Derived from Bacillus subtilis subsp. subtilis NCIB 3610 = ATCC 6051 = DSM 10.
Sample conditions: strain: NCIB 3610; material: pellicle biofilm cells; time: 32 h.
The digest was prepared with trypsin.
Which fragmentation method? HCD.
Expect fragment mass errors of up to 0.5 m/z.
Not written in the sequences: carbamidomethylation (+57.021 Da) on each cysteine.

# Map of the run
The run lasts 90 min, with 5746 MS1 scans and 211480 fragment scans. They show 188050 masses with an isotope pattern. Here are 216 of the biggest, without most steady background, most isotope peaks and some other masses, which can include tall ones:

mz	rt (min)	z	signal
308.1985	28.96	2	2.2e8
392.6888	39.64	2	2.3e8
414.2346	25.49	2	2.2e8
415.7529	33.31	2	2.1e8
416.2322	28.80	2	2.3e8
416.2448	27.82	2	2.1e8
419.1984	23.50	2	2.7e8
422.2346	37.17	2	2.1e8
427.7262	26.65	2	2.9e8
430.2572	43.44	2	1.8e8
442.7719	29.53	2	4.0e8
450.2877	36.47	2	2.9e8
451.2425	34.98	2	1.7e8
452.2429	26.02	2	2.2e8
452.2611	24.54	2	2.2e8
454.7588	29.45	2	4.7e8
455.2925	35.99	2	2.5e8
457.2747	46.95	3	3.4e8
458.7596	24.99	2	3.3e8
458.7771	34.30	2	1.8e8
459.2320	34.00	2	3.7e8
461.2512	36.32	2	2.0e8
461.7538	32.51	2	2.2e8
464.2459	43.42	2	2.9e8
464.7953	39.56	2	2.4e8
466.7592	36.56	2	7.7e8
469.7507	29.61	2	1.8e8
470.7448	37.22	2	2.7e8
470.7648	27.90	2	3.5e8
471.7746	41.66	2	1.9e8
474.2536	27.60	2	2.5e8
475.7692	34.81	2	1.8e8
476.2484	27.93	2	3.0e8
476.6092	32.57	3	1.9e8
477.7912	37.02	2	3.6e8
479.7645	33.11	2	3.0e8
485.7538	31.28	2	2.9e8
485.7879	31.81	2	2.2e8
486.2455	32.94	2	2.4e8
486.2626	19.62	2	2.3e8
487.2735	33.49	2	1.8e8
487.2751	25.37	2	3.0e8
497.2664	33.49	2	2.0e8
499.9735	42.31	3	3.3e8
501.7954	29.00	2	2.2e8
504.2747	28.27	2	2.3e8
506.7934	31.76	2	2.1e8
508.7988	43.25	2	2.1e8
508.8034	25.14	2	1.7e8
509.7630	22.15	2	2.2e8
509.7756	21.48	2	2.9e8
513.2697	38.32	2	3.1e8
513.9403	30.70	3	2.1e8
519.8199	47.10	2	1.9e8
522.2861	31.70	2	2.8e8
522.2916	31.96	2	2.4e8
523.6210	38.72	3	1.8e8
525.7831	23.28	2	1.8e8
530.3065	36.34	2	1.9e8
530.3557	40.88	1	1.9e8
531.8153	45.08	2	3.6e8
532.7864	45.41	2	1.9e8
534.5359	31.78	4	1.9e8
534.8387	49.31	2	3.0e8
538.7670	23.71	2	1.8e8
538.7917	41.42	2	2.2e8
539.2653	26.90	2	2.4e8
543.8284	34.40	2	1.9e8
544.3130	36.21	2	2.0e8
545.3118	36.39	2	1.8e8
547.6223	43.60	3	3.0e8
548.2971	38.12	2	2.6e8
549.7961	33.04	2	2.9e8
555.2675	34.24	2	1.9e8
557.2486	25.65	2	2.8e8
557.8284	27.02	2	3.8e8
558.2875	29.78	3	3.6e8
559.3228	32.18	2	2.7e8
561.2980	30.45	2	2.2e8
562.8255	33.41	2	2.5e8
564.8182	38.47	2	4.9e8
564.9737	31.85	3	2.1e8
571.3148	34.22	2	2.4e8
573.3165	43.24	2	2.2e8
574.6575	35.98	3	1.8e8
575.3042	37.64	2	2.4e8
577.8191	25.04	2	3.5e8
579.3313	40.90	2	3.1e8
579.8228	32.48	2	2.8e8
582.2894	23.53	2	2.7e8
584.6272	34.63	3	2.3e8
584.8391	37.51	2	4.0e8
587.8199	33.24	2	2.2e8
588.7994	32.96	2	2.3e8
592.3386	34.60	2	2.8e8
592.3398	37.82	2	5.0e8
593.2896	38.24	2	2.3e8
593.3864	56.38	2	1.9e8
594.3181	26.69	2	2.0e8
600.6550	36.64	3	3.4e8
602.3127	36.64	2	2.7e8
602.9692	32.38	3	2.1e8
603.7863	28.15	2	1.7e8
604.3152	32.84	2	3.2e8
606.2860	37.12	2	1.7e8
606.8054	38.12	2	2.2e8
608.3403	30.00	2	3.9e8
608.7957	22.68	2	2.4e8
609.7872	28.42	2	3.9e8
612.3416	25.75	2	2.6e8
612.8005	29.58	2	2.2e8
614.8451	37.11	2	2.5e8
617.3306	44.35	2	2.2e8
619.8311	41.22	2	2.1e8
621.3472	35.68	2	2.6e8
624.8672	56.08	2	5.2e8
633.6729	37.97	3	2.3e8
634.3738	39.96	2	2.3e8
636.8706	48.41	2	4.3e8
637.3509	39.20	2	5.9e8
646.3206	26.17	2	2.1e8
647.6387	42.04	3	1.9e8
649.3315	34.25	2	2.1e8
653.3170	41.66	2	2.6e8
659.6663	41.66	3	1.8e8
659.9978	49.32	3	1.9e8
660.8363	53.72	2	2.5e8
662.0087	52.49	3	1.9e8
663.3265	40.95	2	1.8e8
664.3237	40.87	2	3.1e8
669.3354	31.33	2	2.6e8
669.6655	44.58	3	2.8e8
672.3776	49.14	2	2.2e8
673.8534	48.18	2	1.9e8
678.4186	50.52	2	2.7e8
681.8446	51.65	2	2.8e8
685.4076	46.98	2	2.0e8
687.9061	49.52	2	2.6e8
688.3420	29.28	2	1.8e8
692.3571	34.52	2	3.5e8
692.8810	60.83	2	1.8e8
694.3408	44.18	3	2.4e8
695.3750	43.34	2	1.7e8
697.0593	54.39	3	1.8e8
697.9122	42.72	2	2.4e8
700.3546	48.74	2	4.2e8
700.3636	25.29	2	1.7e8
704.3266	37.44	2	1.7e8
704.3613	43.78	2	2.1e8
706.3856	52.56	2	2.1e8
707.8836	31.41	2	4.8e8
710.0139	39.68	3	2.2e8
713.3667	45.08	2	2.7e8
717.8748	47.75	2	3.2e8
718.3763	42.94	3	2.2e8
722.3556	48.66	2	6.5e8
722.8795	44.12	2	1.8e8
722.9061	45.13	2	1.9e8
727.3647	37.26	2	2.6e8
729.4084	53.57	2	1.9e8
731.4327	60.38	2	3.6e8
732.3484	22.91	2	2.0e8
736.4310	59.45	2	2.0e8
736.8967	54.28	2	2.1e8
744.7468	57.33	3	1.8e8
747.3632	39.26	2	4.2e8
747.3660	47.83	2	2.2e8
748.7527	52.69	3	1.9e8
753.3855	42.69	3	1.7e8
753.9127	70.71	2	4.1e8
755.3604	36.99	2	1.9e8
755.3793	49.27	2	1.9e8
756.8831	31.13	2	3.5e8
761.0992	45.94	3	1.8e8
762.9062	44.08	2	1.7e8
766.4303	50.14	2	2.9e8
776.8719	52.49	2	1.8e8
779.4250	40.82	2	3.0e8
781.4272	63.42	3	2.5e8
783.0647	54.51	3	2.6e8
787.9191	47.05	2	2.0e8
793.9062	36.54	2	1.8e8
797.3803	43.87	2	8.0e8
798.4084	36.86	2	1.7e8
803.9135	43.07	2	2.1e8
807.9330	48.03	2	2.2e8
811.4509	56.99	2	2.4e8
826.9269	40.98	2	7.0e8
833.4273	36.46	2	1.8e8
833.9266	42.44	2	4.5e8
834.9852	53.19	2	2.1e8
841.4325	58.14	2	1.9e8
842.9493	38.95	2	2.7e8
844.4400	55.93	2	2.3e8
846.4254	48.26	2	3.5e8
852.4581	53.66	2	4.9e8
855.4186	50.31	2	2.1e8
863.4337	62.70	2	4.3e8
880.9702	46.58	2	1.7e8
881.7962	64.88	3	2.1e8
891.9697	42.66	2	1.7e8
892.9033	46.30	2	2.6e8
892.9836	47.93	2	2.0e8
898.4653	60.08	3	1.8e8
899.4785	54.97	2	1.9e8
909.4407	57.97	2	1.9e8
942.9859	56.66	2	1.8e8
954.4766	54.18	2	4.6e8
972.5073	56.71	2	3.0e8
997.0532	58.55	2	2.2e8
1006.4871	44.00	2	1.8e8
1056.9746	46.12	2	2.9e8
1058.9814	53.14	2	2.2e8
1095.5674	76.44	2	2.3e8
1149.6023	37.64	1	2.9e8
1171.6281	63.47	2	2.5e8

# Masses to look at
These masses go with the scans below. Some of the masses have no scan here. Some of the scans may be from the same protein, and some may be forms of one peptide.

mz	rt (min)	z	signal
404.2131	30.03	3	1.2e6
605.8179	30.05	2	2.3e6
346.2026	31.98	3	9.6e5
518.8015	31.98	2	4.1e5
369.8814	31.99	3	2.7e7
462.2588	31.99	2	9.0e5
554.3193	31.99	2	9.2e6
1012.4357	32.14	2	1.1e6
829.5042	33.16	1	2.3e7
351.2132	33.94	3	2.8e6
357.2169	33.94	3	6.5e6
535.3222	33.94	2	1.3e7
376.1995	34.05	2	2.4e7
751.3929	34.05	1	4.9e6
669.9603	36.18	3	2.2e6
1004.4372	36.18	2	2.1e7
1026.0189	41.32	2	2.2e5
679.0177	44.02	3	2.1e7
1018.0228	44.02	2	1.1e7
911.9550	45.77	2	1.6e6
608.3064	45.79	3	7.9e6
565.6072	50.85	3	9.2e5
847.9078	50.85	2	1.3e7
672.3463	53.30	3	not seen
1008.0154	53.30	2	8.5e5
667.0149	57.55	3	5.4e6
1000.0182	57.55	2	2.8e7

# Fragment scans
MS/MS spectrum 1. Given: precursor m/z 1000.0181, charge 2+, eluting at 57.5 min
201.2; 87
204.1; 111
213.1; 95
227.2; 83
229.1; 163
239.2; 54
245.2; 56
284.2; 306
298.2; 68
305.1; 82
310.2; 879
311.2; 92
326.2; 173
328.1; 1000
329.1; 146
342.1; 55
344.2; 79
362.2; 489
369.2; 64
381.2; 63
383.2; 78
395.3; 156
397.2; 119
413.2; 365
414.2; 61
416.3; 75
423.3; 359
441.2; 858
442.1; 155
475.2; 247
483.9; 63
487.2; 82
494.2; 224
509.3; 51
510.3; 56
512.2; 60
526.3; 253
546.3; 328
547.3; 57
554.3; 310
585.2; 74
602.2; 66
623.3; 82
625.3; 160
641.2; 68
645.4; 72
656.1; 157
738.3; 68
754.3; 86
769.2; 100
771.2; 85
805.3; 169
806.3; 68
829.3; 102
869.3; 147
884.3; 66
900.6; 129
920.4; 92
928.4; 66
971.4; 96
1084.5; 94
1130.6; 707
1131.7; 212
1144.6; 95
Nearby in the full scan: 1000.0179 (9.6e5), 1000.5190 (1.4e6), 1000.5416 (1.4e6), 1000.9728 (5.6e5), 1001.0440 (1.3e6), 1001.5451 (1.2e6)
Shortlist:
#1 MPVLIAEDPLDCVAIGTGK | very high, 99%
Source protein: Cell shape-determining protein MreB (mreB, Q01465)
Ion assignments: 204.1 is y2 +GK; 305.1 is y3 +T; 362.2 is y4 +G; 475.2 is y5 +I; 546.3 is y6 +A; 645.4 is y7 +V; 805.3 is y8 +C; 920.4 is y9 +D; 1130.6 is y11 +PL; 623.3 is y12(2+) +D; 229.1 is b2 +MP; 328.1 is b3 +V; 441.2 is b4 +L; 554.3 is b5 +I; 625.3 is b6 +A; 754.3 is b7 +E; 869.3 is b8 +D; 344.2 is y4-H2O; 310.2 is b3-H2O; 423.3 is b4-H2O; 201.2 is a2; 413.2 is a4; 526.3 is a5; 442.1 is b4 13C; 547.3 is y6 13C; 806.3 is y8 13C; 1131.7 is y11 13C

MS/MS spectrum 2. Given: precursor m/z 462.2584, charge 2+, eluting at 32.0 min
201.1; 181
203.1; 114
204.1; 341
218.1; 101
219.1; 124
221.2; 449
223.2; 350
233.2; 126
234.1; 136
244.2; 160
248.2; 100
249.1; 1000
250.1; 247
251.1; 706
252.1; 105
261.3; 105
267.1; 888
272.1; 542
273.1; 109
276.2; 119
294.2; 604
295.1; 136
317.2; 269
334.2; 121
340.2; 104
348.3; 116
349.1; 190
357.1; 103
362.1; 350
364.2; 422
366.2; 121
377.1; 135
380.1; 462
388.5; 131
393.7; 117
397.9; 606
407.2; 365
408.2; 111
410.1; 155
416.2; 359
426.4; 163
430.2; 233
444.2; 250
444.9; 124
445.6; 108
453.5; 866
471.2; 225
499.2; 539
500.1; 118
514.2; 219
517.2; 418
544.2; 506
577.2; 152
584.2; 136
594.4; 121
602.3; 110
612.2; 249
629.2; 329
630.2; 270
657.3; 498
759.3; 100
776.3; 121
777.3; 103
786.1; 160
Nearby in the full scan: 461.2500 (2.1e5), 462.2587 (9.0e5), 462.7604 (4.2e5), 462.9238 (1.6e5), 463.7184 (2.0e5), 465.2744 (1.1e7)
Shortlist:
#1 EHIHLFK | very high, 99%
Source protein: Cell shape-determining protein MreB (mreB, Q01465)
Ion assignments: 294.2 is y2 +FK; 407.2 is y3 +L; 544.2 is y4 +H; 657.3 is y5 +I; 397.9 is y6(2+) +H; 267.1 is b2 +EH; 380.1 is b3 +I; 517.2 is b4 +H; 249.1 is b2-H2O; 362.1 is b3-H2O; 499.2 is b4-H2O; 612.2 is b5-H2O; 759.3 is b6-H2O; 453.5 is parent-H2O(2+); 408.2 is y3 13C; 500.1 is b4-H2O 13C

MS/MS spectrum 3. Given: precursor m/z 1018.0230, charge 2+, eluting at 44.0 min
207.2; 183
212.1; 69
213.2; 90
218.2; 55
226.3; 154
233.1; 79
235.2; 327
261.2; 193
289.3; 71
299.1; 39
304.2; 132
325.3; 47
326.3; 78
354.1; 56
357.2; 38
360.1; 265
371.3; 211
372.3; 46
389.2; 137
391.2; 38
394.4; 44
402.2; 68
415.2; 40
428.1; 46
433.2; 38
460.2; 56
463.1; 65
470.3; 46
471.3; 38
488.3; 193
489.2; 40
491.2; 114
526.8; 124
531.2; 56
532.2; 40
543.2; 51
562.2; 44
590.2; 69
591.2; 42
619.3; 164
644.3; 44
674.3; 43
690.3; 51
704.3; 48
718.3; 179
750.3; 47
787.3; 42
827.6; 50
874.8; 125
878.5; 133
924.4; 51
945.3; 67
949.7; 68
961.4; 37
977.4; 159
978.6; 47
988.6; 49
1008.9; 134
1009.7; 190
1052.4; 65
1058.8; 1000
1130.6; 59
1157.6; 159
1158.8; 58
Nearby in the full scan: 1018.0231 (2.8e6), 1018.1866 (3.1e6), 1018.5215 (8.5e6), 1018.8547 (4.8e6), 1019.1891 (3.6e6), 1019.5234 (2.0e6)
Shortlist:
#1 KPYVMVCVPSGITAVEER | very high, 99%
Source protein: Cell shape-determining protein MreB (mreB, Q01465)
Ion assignments: 304.2 is y2 +ER; 433.2 is y3 +E; 704.3 is y6 +TAV; 961.4 is y9 +SGI; 1058.8 is y10 +P; 1157.6 is y11 +V; 226.3 is b2 +KP; 389.2 is b3 +Y; 488.3 is b4 +V; 619.3 is b5 +M; 718.3 is b6 +V; 878.5 is b7 +C; 977.4 is b8 +V; 415.2 is y3-H2O; 371.3 is b3-H2O; 470.3 is b4-H2O; 460.2 is a4; 690.3 is a6; 1008.9 is parent-H2O(2+); 489.2 is b4 13C; 978.6 is b8 13C; 1158.8 is y11 13C

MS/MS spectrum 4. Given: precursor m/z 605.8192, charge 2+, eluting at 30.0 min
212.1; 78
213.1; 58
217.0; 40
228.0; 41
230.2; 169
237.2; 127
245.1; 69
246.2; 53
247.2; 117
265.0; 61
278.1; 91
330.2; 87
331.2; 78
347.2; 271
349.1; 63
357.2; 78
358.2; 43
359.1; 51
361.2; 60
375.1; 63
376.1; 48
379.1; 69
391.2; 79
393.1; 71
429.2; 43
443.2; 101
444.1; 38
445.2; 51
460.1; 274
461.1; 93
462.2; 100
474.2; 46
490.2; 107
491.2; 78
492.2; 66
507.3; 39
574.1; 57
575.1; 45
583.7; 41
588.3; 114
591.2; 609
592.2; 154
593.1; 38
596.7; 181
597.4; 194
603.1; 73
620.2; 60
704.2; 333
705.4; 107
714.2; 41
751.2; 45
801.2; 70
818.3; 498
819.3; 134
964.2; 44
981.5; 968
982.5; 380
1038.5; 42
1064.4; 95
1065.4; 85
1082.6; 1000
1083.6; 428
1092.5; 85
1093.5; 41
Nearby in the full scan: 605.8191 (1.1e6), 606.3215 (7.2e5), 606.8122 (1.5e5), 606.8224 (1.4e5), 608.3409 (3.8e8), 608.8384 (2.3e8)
Shortlist:
#1 KTYNLMIGDR | very high, 99%
Source protein: Cell shape-determining protein MreB (mreB, Q01465)
Ion assignments: 347.2 is y3 +GDR; 460.1 is y4 +I; 591.2 is y5 +M; 704.2 is y6 +L; 818.3 is y7 +N; 981.5 is y8 +Y; 1082.6 is y9 +T; 230.2 is b2 +KT; 393.1 is b3 +Y; 507.3 is b4 +N; 620.2 is b5 +L; 751.2 is b6 +M; 330.2 is y3-NH3; 443.2 is y4-NH3; 574.1 is y5-NH3; 1064.4 is y9-H2O; 212.1 is b2-H2O; 375.1 is b3-H2O; 490.2 is b4-NH3; 603.1 is b5-NH3; 596.7 is parent-H2O(2+); 444.1 is y4-NH3 13C; 461.1 is y4 13C; 592.2 is y5 13C; 705.4 is y6 13C; 819.3 is y7 13C; 982.5 is y8 13C; 1083.6 is y9 13C

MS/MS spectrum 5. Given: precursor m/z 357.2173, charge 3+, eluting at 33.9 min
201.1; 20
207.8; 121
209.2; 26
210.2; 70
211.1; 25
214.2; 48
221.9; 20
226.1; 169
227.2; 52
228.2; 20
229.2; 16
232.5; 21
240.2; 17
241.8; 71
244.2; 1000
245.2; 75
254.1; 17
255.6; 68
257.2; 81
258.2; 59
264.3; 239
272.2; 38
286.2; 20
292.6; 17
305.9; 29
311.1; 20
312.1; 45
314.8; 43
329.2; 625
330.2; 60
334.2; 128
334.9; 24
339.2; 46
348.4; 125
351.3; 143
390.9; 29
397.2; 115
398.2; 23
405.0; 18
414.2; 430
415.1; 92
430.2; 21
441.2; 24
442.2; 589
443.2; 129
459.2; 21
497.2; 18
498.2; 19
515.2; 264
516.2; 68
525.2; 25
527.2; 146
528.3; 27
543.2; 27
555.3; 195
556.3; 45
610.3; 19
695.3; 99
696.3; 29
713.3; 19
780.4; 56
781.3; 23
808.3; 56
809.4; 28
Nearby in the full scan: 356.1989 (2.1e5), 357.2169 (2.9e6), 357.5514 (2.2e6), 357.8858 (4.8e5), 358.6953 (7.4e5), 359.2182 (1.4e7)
Shortlist:
#1 GRDLLTGLPK | very high, 99%
Source protein: Cell shape-determining protein MreB (mreB, Q01465)
Ion assignments: 244.2 is y2 +PK; 414.2 is y4 +GL; 207.8 is y4(2+); 515.2 is y5 +T; 314.8 is y6(2+) +L; 214.2 is b2 +GR; 442.2 is b4 +DL; 555.3 is b5 +L; 226.1 is y2-H2O; 339.2 is y3-H2O; 397.2 is y4-NH3; 312.1 is b3-NH3; 695.3 is b7-H2O; 348.4 is b7-H2O(2+); 329.2 is b3 or b6(2+); 351.3 is parent-H2O(3+); 398.2 is y4-NH3 13C; 415.1 is y4 13C; 443.2 is b4 13C; 516.2 is y5 13C; 556.3 is b5 13C

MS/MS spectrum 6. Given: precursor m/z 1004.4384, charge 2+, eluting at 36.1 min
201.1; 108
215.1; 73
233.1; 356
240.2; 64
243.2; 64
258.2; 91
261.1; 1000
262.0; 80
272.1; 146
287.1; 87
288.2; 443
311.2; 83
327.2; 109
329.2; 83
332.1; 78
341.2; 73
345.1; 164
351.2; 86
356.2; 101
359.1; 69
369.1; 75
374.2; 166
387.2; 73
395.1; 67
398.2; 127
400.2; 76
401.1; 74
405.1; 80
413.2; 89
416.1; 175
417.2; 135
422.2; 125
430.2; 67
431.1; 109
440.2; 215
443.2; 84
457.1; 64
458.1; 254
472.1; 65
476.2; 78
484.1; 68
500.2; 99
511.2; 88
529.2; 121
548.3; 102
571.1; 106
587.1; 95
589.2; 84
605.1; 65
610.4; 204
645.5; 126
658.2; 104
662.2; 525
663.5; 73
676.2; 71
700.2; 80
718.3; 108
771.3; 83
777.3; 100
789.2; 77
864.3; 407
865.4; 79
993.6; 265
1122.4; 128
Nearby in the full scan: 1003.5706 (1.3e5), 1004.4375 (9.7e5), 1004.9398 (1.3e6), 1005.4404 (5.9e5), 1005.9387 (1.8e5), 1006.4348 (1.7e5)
Shortlist:
#1 MEIGSAEAPEESDNMEIR | very high, 99%
Source protein: Cell shape-determining protein MreB (mreB, Q01465)
Ion assignments: 288.2 is y2 +IR; 417.2 is y3 +E; 548.3 is y4 +M; 662.2 is y5 +N; 777.3 is y6 +D; 864.3 is y7 +S; 1122.4 is y9 +EE; 610.4 is y10(2+) +P; 261.1 is b2 +ME; 374.2 is b3 +I; 431.1 is b4 +G; 589.2 is b6 +SA; 718.3 is b7 +E; 400.2 is y3-NH3; 356.2 is b3-H2O; 413.2 is b4-H2O; 500.2 is b5-H2O; 571.1 is b6-H2O; 700.2 is b7-H2O; 771.3 is b8-H2O; 233.1 is a2; 865.4 is y7 13C

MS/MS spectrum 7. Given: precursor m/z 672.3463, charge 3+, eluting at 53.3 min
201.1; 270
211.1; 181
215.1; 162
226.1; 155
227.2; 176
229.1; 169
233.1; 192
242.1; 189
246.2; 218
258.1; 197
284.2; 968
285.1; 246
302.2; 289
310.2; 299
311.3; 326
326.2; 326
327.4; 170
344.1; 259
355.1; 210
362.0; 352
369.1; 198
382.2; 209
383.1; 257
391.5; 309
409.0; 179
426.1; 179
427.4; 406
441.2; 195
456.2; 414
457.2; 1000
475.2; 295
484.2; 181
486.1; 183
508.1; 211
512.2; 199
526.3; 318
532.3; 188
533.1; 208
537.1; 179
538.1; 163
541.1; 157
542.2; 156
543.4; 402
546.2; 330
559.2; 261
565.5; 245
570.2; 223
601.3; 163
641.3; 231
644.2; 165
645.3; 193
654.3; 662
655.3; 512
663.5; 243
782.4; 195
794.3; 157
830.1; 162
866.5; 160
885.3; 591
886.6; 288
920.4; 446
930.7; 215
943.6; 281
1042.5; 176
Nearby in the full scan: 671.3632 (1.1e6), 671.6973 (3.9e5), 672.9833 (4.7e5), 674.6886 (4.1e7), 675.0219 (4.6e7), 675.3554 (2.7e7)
Compared with scan 1, the neutral mass is about 16.00 Da heavier. The peaks in common include that scan's y4, y5, y6, y7 and y9. Moved by the same mass: scan 1's b3 to 344.1, b4 to 457.2, b5 to 570.2, b6 to 641.3, b8 to 885.3.
Shortlist:
#1 M[Oxidation]PVLIAEDPLDCVAIGTGK | very high, 99%
Source protein: Cell shape-determining protein MreB (mreB, Q01465)
Ion assignments: 362.0 is y4; 475.2 is y5 +I; 546.2 is y6 +A; 645.3 is y7 +V; 920.4 is y9 +DC; 344.1 is b3 +M[Oxidation]PV; 457.2 is b4 +L; 570.2 is b5 +I; 641.3 is b6 +A; 885.3 is b8 +ED

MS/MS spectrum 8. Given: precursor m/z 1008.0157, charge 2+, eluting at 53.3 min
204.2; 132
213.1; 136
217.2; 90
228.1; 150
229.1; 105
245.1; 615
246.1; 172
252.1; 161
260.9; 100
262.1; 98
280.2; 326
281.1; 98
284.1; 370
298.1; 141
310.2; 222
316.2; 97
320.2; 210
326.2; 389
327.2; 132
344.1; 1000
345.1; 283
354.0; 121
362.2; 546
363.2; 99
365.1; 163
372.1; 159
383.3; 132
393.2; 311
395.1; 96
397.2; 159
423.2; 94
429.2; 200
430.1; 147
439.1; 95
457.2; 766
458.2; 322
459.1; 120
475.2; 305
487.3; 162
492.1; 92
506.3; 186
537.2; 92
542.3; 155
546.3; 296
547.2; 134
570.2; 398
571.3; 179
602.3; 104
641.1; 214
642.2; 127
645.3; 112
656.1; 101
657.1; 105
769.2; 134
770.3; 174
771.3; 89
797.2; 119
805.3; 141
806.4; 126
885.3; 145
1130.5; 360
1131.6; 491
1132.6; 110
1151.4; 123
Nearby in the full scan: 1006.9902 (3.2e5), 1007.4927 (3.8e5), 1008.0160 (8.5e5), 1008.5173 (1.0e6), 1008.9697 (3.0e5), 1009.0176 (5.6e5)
Same neutral mass as scan 7, at another charge and at about the same time. The peaks in common include that scan's b3, b4, b5, b8, y4, y5, y6 and y7.
Shortlist:
#1 M[Oxidation]PVLIAEDPLDCVAIGTGK | very high, 99%
Source protein: Cell shape-determining protein MreB (mreB, Q01465)
Ion assignments: 204.2 is y2 +GK; 362.2 is y4 +GT; 475.2 is y5 +I; 546.3 is y6 +A; 645.3 is y7 +V; 805.3 is y8 +C; 1130.5 is y11 +PLD; 245.1 is b2 +M[Oxidation]P; 344.1 is b3 +V; 457.2 is b4 +L; 570.2 is b5 +I; 770.3 is b7 +AE; 885.3 is b8 +D; 326.2 is b3-H2O; 439.1 is b4-H2O; 316.2 is a3; 429.2 is a4; 542.3 is a5; 363.2 is y4 13C; 458.2 is b4 13C; 547.2 is y6 13C; 571.3 is b5 13C; 771.3 is b7 13C

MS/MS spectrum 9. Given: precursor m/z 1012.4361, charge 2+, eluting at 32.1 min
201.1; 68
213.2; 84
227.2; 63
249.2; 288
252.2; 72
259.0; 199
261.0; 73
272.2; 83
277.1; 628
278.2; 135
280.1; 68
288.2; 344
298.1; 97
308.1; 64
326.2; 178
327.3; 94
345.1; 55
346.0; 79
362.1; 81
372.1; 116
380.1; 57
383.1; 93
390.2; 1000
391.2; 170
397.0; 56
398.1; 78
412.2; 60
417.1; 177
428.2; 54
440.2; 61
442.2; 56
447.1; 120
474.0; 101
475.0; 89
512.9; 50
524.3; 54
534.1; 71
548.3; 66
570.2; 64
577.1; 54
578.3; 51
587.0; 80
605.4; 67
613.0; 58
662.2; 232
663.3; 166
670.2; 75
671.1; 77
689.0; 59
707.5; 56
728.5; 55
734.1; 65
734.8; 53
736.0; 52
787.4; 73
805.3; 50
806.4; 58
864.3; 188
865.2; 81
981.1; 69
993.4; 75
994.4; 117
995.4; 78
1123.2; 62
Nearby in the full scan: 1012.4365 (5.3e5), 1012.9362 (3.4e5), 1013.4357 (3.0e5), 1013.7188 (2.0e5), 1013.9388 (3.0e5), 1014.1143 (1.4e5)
Compared with scan 6, the neutral mass is about 16.00 Da heavier. The peaks in common include that scan's y2, y3, y4, y5 and y7. Moved by the same mass: scan 6's b2 to 277.1, b3 to 390.2, b4 to 447.1, b7 to 734.1.
Shortlist:
#1 M[Oxidation]EIGSAEAPEESDNMEIR | very high, 99%
Source protein: Cell shape-determining protein MreB (mreB, Q01465)
Ion assignments: 288.2 is y2 +IR; 417.1 is y3 +E; 548.3 is y4 +M; 662.2 is y5 +N; 864.3 is y7 +SD; 993.4 is y8 +E; 277.1 is b2 +M[Oxidation]E; 390.2 is b3 +I; 447.1 is b4 +G; 534.1 is b5 +S; 734.1 is b7 +AE; 805.3 is b8 +A; 259.0 is b2-H2O; 372.1 is b3-H2O; 587.0 is b6-H2O; 787.4 is b8-H2O; 249.2 is a2; 362.1 is a3; 577.1 is a6; 391.2 is b3 13C; 865.2 is y7 13C

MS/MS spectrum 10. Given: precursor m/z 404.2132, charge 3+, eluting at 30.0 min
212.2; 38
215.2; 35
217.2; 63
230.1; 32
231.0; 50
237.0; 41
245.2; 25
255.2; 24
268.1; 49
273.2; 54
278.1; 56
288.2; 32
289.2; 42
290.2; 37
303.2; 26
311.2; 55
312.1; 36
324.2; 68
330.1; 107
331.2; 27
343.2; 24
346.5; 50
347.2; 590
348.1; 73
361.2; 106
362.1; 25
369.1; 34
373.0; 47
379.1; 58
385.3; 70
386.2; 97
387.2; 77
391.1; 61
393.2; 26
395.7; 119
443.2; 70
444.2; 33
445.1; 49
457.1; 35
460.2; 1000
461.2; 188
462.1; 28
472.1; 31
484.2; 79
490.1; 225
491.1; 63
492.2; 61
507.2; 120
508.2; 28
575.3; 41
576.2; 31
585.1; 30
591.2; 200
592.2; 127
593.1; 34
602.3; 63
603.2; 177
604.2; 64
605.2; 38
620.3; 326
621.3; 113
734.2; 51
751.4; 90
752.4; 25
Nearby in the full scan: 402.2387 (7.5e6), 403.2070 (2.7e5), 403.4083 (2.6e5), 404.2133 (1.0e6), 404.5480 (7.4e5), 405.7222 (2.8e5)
Same neutral mass as scan 4, in a different charge state and at about the same time. Recurring here: scan 4's b2, b3, b4, b5, b6, y3, y4 and y5.
Shortlist:
#1 KTYNLMIGDR | very high, 99%
Source protein: Cell shape-determining protein MreB (mreB, Q01465)
Ion assignments: 347.2 is y3 +GDR; 460.2 is y4 +I; 591.2 is y5 +M; 230.1 is b2 +KT; 393.2 is b3 +Y; 507.2 is b4 +N; 620.3 is b5 +L; 751.4 is b6 +M; 330.1 is y3-NH3; 490.1 is b4-NH3; 508.2 is b4 13C; 621.3 is b5 13C; 752.4 is b6 13C

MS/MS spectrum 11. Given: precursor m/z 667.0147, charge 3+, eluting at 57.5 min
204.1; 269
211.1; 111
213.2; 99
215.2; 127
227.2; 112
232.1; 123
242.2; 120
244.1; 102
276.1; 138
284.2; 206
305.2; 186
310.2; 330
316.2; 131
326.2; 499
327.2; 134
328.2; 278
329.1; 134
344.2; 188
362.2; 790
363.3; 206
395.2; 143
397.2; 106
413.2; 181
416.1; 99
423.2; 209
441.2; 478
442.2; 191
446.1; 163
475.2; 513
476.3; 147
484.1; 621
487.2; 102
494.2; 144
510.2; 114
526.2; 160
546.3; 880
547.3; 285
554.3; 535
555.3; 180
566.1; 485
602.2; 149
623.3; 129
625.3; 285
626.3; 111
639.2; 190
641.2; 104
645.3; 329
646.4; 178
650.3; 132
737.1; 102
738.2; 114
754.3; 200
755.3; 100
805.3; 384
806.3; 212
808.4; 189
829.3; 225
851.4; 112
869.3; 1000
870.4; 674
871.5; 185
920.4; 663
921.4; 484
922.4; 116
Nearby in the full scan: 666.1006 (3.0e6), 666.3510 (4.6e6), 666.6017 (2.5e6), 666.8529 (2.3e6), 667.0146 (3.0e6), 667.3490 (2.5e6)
Same neutral mass as scan 1, in a different charge state and at about the same time. Shared peaks include that scan's y3, y4, y5, y6, y7, y8, y9 and y12(2+).
Shortlist:
#1 MPVLIAEDPLDCVAIGTGK | very high, 99%
Source protein: Cell shape-determining protein MreB (mreB, Q01465)
Ion assignments: 204.1 is y2 +GK; 305.2 is y3 +T; 362.2 is y4 +G; 475.2 is y5 +I; 546.3 is y6 +A; 645.3 is y7 +V; 805.3 is y8 +C; 920.4 is y9 +D; 566.1 is y11(2+) +PL; 623.3 is y12(2+) +D; 328.2 is b3 +MPV; 441.2 is b4 +L; 554.3 is b5 +I; 625.3 is b6 +A; 869.3 is b8 +ED; 484.1 is b9(2+) +P; 344.2 is y4-H2O; 423.2 is b4-H2O; 851.4 is b8-H2O; 413.2 is a4; 363.3 is y4 13C; 442.2 is b4 13C; 476.3 is y5 13C; 547.3 is y6 13C; 555.3 is b5 13C; 626.3 is b6 13C; 646.4 is y7 13C; 806.3 is y8 13C; 870.4 is b8 13C; 921.4 is y9 13C

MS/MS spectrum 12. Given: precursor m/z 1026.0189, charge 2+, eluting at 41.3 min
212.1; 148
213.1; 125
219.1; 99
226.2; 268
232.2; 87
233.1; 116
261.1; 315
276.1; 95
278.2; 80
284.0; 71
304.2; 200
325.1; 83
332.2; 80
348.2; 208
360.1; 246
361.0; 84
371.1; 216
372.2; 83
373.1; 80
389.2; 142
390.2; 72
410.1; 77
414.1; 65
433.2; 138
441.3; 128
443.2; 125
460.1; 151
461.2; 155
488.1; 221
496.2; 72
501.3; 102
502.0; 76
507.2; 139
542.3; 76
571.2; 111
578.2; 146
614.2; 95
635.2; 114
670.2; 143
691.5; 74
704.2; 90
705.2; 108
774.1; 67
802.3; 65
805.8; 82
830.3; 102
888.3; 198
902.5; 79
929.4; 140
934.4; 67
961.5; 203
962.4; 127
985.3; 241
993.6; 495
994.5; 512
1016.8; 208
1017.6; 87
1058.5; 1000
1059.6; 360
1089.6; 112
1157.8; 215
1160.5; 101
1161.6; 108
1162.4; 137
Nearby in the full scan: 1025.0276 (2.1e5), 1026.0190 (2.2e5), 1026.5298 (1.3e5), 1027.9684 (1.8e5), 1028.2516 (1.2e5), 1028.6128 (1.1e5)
Relative to scan 3, the neutral mass is about 15.99 Da heavier. The peaks in common include scan 3's b2, b3, b4, y2, y3, y6, y9 and y10. Shifted by that mass: scan 3's b5 to 635.2, b8 to 993.6.
Shortlist:
#1 KPYVM[Oxidation]VCVPSGITAVEER | very high, 99%
Source protein: Cell shape-determining protein MreB (mreB, Q01465)
Ion assignments: 304.2 is y2 +ER; 433.2 is y3 +E; 704.2 is y6 +TAV; 961.5 is y9 +SGI; 1058.5 is y10 +P; 226.2 is b2 +KP; 389.2 is b3 +Y; 488.1 is b4 +V; 635.2 is b5 +M[Oxidation]; 993.6 is b8 +VCV; 371.1 is b3-H2O; 1160.5 is b10-NH3; 962.4 is y9 13C; 1059.6 is y10 13C

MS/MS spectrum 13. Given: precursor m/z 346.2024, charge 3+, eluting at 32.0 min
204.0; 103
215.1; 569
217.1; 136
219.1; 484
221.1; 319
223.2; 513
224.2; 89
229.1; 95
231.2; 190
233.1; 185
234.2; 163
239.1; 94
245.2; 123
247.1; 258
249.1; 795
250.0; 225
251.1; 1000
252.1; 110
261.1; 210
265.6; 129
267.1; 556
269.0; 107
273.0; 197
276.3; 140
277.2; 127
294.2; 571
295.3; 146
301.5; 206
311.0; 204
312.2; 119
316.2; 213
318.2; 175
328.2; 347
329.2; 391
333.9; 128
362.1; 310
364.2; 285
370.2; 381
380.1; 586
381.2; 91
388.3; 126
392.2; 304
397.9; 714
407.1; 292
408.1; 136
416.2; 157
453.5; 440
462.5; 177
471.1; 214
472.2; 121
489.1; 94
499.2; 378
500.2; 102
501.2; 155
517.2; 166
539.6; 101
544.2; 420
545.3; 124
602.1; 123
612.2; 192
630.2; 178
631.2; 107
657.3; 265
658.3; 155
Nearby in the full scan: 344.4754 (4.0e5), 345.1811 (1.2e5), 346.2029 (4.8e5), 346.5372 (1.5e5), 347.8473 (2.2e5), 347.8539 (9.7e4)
Compared with scan 2, this peptide measures about 113.08 Da heavier. The two peak together, so the shorter may have broken off the longer in the ion source. The peaks in common include that scan's y2, y3, y4, y5 and y6(2+). Shifted by that mass: that scan's b2 to 380.1 (b3 here), b4 to 630.2 (b5 here).
Shortlist:
#1 LEHIHLFK | very high, 99%
Source protein: Cell shape-determining protein MreB (mreB, Q01465)
Ion assignments: 294.2 is y2 +FK; 407.1 is y3 +L; 544.2 is y4 +H; 657.3 is y5 +I; 329.2 is y5(2+); 397.9 is y6(2+) +H; 462.5 is y7(2+) +E; 380.1 is b3 +LEH; 247.1 is b4(2+) +I; 630.2 is b5 +H; 215.1 is a2; 381.2 is b3 13C; 545.3 is y4 13C

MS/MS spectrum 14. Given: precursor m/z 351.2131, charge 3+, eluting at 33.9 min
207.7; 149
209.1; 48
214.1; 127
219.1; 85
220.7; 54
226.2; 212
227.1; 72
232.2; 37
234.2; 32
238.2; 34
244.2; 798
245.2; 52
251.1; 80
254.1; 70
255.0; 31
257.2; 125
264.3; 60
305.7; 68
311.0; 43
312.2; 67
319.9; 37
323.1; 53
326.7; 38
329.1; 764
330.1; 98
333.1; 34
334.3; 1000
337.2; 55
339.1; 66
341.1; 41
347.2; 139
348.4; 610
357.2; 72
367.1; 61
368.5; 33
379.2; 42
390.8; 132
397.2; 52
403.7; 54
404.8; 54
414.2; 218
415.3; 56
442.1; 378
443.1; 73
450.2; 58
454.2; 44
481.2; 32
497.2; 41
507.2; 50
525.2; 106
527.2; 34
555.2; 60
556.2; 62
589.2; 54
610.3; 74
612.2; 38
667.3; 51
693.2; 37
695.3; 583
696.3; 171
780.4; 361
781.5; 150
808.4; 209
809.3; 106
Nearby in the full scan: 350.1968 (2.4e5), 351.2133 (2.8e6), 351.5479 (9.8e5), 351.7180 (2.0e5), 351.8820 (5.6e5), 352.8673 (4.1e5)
Against scan 5, the neutral mass is about 18.01 Da lighter. Shared peaks include that scan's b2, b4, b5, y2, y4 and y4(2+). Moved by the same mass, divided by the ion's charge: that scan's y5 to 497.2, y6(2+) to 305.7.
Shortlist:
#1 GRDLLT[Dehydrated]GLPK | high, 90%
Source protein: Cell shape-determining protein MreB (mreB, Q01465)
Ion assignments: 244.2 is y2 +PK; 357.2 is y3 +L; 414.2 is y4 +G; 207.7 is y4(2+); 497.2 is y5 +T[Dehydrated]; 610.3 is y6 +L; 305.7 is y6(2+); 214.1 is b2 +GR; 329.1 is b3 +D; 442.1 is b4 +L; 555.2 is b5 +L; 695.3 is b7 +T[Dehydrated]G; 348.4 is b7(2+); 808.4 is b8 +L; 226.2 is y2-H2O; 397.2 is y4-NH3; 415.3 is y4 13C; 443.1 is b4 13C; 696.3 is b7 13C; 809.3 is b8 13C

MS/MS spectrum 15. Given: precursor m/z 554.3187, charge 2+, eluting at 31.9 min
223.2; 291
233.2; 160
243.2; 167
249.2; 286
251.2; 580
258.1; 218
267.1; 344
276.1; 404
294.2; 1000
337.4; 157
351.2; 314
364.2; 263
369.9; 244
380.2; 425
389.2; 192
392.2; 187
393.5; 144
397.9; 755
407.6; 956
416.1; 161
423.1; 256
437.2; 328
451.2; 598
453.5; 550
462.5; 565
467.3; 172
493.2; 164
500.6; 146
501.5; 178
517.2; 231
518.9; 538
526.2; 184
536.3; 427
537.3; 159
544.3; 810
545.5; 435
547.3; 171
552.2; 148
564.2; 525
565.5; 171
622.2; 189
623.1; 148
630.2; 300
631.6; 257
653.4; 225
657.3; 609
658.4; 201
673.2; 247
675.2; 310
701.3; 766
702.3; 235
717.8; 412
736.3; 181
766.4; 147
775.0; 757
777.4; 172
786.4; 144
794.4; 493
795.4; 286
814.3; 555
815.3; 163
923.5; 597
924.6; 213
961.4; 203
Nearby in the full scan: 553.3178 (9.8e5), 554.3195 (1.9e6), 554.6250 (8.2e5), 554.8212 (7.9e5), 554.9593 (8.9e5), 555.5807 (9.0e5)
Compared with scan 13, the neutral mass is about 71.04 Da heavier. The two peak together, so the shorter may have broken off the longer in the ion source. Recurring here: scan 13's y2, y4, y5, y6(2+) and y7(2+). Moved by the same mass: that scan's b3 to 451.2 (b4 here), b5 to 701.3 (b6 here).
Shortlist:
#1 ALEHIHLFK | very high, 99%
Source protein: Cell shape-determining protein MreB (mreB, Q01465)
Ion assignments: 294.2 is y2 +FK; 544.3 is y4 +HL; 657.3 is y5 +I; 794.4 is y6 +H; 397.9 is y6(2+); 923.5 is y7 +E; 462.5 is y7(2+); 518.9 is y8(2+) +L; 451.2 is b4; 564.2 is b5 +I; 701.3 is b6 +H; 814.3 is b7 +L; 961.4 is b8 +F; 276.1 is y2-H2O; 389.2 is y3-H2O; 777.4 is y6-NH3; 658.4 is y5 13C; 702.3 is b6 13C; 795.4 is y6 13C; 815.3 is b7 13C; 924.6 is y7 13C

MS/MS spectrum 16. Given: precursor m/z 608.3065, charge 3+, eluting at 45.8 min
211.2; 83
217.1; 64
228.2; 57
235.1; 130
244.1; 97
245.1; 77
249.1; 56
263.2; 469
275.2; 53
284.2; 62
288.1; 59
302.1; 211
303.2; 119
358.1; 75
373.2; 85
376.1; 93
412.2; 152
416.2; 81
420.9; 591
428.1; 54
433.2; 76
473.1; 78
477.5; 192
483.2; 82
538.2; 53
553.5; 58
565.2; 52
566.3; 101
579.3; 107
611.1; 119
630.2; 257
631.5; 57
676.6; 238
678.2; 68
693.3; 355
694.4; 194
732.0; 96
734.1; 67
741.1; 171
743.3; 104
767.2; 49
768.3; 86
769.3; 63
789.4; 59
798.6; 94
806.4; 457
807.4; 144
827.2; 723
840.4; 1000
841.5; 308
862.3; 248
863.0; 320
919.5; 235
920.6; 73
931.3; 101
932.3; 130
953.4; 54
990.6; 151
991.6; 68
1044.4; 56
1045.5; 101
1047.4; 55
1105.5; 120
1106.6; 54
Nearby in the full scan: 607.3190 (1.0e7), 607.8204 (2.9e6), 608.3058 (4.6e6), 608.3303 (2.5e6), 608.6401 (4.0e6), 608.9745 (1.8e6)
Shortlist:
#1 VAGDEMDDAIINYIRK | very high, 99%
Source protein: Cell shape-determining protein MreB (mreB, Q01465)
Ion assignments: 303.2 is y2 +RK; 416.2 is y3 +I; 579.3 is y4 +Y; 693.3 is y5 +N; 806.4 is y6 +I; 919.5 is y7 +I; 990.6 is y8 +A; 1105.5 is y9 +D; 553.5 is y9(2+); 611.1 is y10(2+) +D; 676.6 is y11(2+) +M; 741.1 is y12(2+) +E; 798.6 is y13(2+) +D; 827.2 is y14(2+) +G; 862.3 is y15(2+) +A; 228.2 is b3 +VAG; 694.4 is y5 13C; 807.4 is y6 13C; 920.6 is y7 13C; 991.6 is y8 13C; 1106.6 is y9 13C

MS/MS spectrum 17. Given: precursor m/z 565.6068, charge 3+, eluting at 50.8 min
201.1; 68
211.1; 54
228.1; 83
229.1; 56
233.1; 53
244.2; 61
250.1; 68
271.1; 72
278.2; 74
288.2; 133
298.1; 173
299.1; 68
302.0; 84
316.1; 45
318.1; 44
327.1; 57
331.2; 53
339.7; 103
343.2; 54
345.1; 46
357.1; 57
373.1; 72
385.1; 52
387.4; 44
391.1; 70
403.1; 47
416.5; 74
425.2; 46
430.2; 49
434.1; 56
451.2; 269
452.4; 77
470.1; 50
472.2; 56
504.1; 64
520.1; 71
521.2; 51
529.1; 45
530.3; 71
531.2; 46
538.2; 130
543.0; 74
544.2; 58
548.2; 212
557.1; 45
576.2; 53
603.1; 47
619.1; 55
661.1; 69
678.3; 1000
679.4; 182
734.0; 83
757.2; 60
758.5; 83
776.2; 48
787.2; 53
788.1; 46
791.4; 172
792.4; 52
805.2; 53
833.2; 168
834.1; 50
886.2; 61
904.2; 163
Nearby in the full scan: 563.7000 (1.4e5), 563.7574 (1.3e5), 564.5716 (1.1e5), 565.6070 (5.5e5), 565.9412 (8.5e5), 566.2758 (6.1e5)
Compared with scan 16, the neutral mass is about 128.10 Da lighter. The peaks in common include scan 16's b3. Shifted by that mass: scan 16's y3 to 288.2 (y2 here), y4 to 451.2 (y3 here), y6 to 678.3 (y5 here), y7 to 791.4 (y6 here).
Shortlist:
#1 VAGDEMDDAIINYIR | very high, 99%
Source protein: Cell shape-determining protein MreB (mreB, Q01465)
Ion assignments: 288.2 is y2 +IR; 451.2 is y3 +Y; 678.3 is y5 +IN; 339.7 is y5(2+); 791.4 is y6 +I; 228.1 is b3 +VAG; 343.2 is b4 +D; 472.2 is b5 +E; 603.1 is b6 +M; 302.0 is b6(2+); 833.2 is b8 +DD; 904.2 is b9 +A; 271.1 is y2-NH3; 548.2 is y4-NH3; 886.2 is b9-H2O; 538.2 is y9-NH3(2+) or y9-H2O(2+); 679.4 is y5 13C; 792.4 is y6 13C; 834.1 is b8 13C

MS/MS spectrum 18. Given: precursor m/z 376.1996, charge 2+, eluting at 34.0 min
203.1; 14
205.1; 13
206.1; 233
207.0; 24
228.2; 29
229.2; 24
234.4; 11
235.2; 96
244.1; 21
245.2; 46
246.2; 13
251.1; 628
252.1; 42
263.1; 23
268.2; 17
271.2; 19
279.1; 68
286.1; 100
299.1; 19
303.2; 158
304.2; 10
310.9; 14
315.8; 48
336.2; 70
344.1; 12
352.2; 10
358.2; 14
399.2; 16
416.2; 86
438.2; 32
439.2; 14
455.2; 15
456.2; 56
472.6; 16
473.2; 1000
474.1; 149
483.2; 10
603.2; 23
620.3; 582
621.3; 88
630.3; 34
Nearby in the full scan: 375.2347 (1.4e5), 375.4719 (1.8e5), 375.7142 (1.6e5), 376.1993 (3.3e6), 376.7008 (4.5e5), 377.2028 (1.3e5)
Shortlist:
#1 MFGIGAR | very high, 99%
Source protein: Cell shape-determining protein MreB (mreB, Q01465)
Ion assignments: 303.2 is y3 +GAR; 416.2 is y4 +I; 473.2 is y5 +G; 620.3 is y6 +F; 279.1 is b2 +MF; 336.2 is b3 +G; 228.2 is y2-H2O; 286.1 is y3-NH3; 456.2 is y5-NH3; 251.1 is a2; 474.1 is y5 13C; 621.3 is y6 13C

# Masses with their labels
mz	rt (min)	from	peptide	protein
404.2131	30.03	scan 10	KTYNLMIGDR	mreB
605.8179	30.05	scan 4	KTYNLMIGDR	mreB
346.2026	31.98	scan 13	LEHIHLFK	mreB
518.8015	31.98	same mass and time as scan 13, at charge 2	LEHIHLFK	mreB
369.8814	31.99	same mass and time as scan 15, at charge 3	ALEHIHLFK	mreB
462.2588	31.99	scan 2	EHIHLFK	mreB
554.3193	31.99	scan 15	ALEHIHLFK	mreB
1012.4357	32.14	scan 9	M[Oxidation]EIGSAEAPEESDNMEIR	mreB
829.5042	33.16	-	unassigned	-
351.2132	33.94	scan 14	GRDLLT[Dehydrated]GLPK	mreB
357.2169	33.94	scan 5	GRDLLTGLPK	mreB
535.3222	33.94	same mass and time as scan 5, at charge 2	GRDLLTGLPK	mreB
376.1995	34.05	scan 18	MFGIGAR	mreB
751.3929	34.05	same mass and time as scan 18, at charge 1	MFGIGAR	mreB
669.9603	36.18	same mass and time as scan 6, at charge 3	MEIGSAEAPEESDNMEIR	mreB
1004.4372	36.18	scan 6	MEIGSAEAPEESDNMEIR	mreB
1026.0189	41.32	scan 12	KPYVM[Oxidation]VCVPSGITAVEER	mreB
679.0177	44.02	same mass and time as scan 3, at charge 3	KPYVMVCVPSGITAVEER	mreB
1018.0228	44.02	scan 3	KPYVMVCVPSGITAVEER	mreB
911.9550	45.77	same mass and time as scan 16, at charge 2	VAGDEMDDAIINYIRK	mreB
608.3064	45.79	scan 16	VAGDEMDDAIINYIRK	mreB
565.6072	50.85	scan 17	VAGDEMDDAIINYIR	mreB
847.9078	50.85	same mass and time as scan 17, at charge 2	VAGDEMDDAIINYIR	mreB
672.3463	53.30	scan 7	M[Oxidation]PVLIAEDPLDCVAIGTGK	mreB
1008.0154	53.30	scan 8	M[Oxidation]PVLIAEDPLDCVAIGTGK	mreB
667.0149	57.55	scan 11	MPVLIAEDPLDCVAIGTGK	mreB
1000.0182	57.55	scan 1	MPVLIAEDPLDCVAIGTGK	mreB

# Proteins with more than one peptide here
- Scans 1, 2, 3, 4, 5, 6, 7, 8, 9, 10, 11, 12, 13, 14, 15, 16, 17 and 18: 11 peptides of Cell shape-determining protein MreB (mreB, Q01465). These scans cover residues 1-7, 100-117, 182-206, 213-240 and 306-333 of its 337 residues.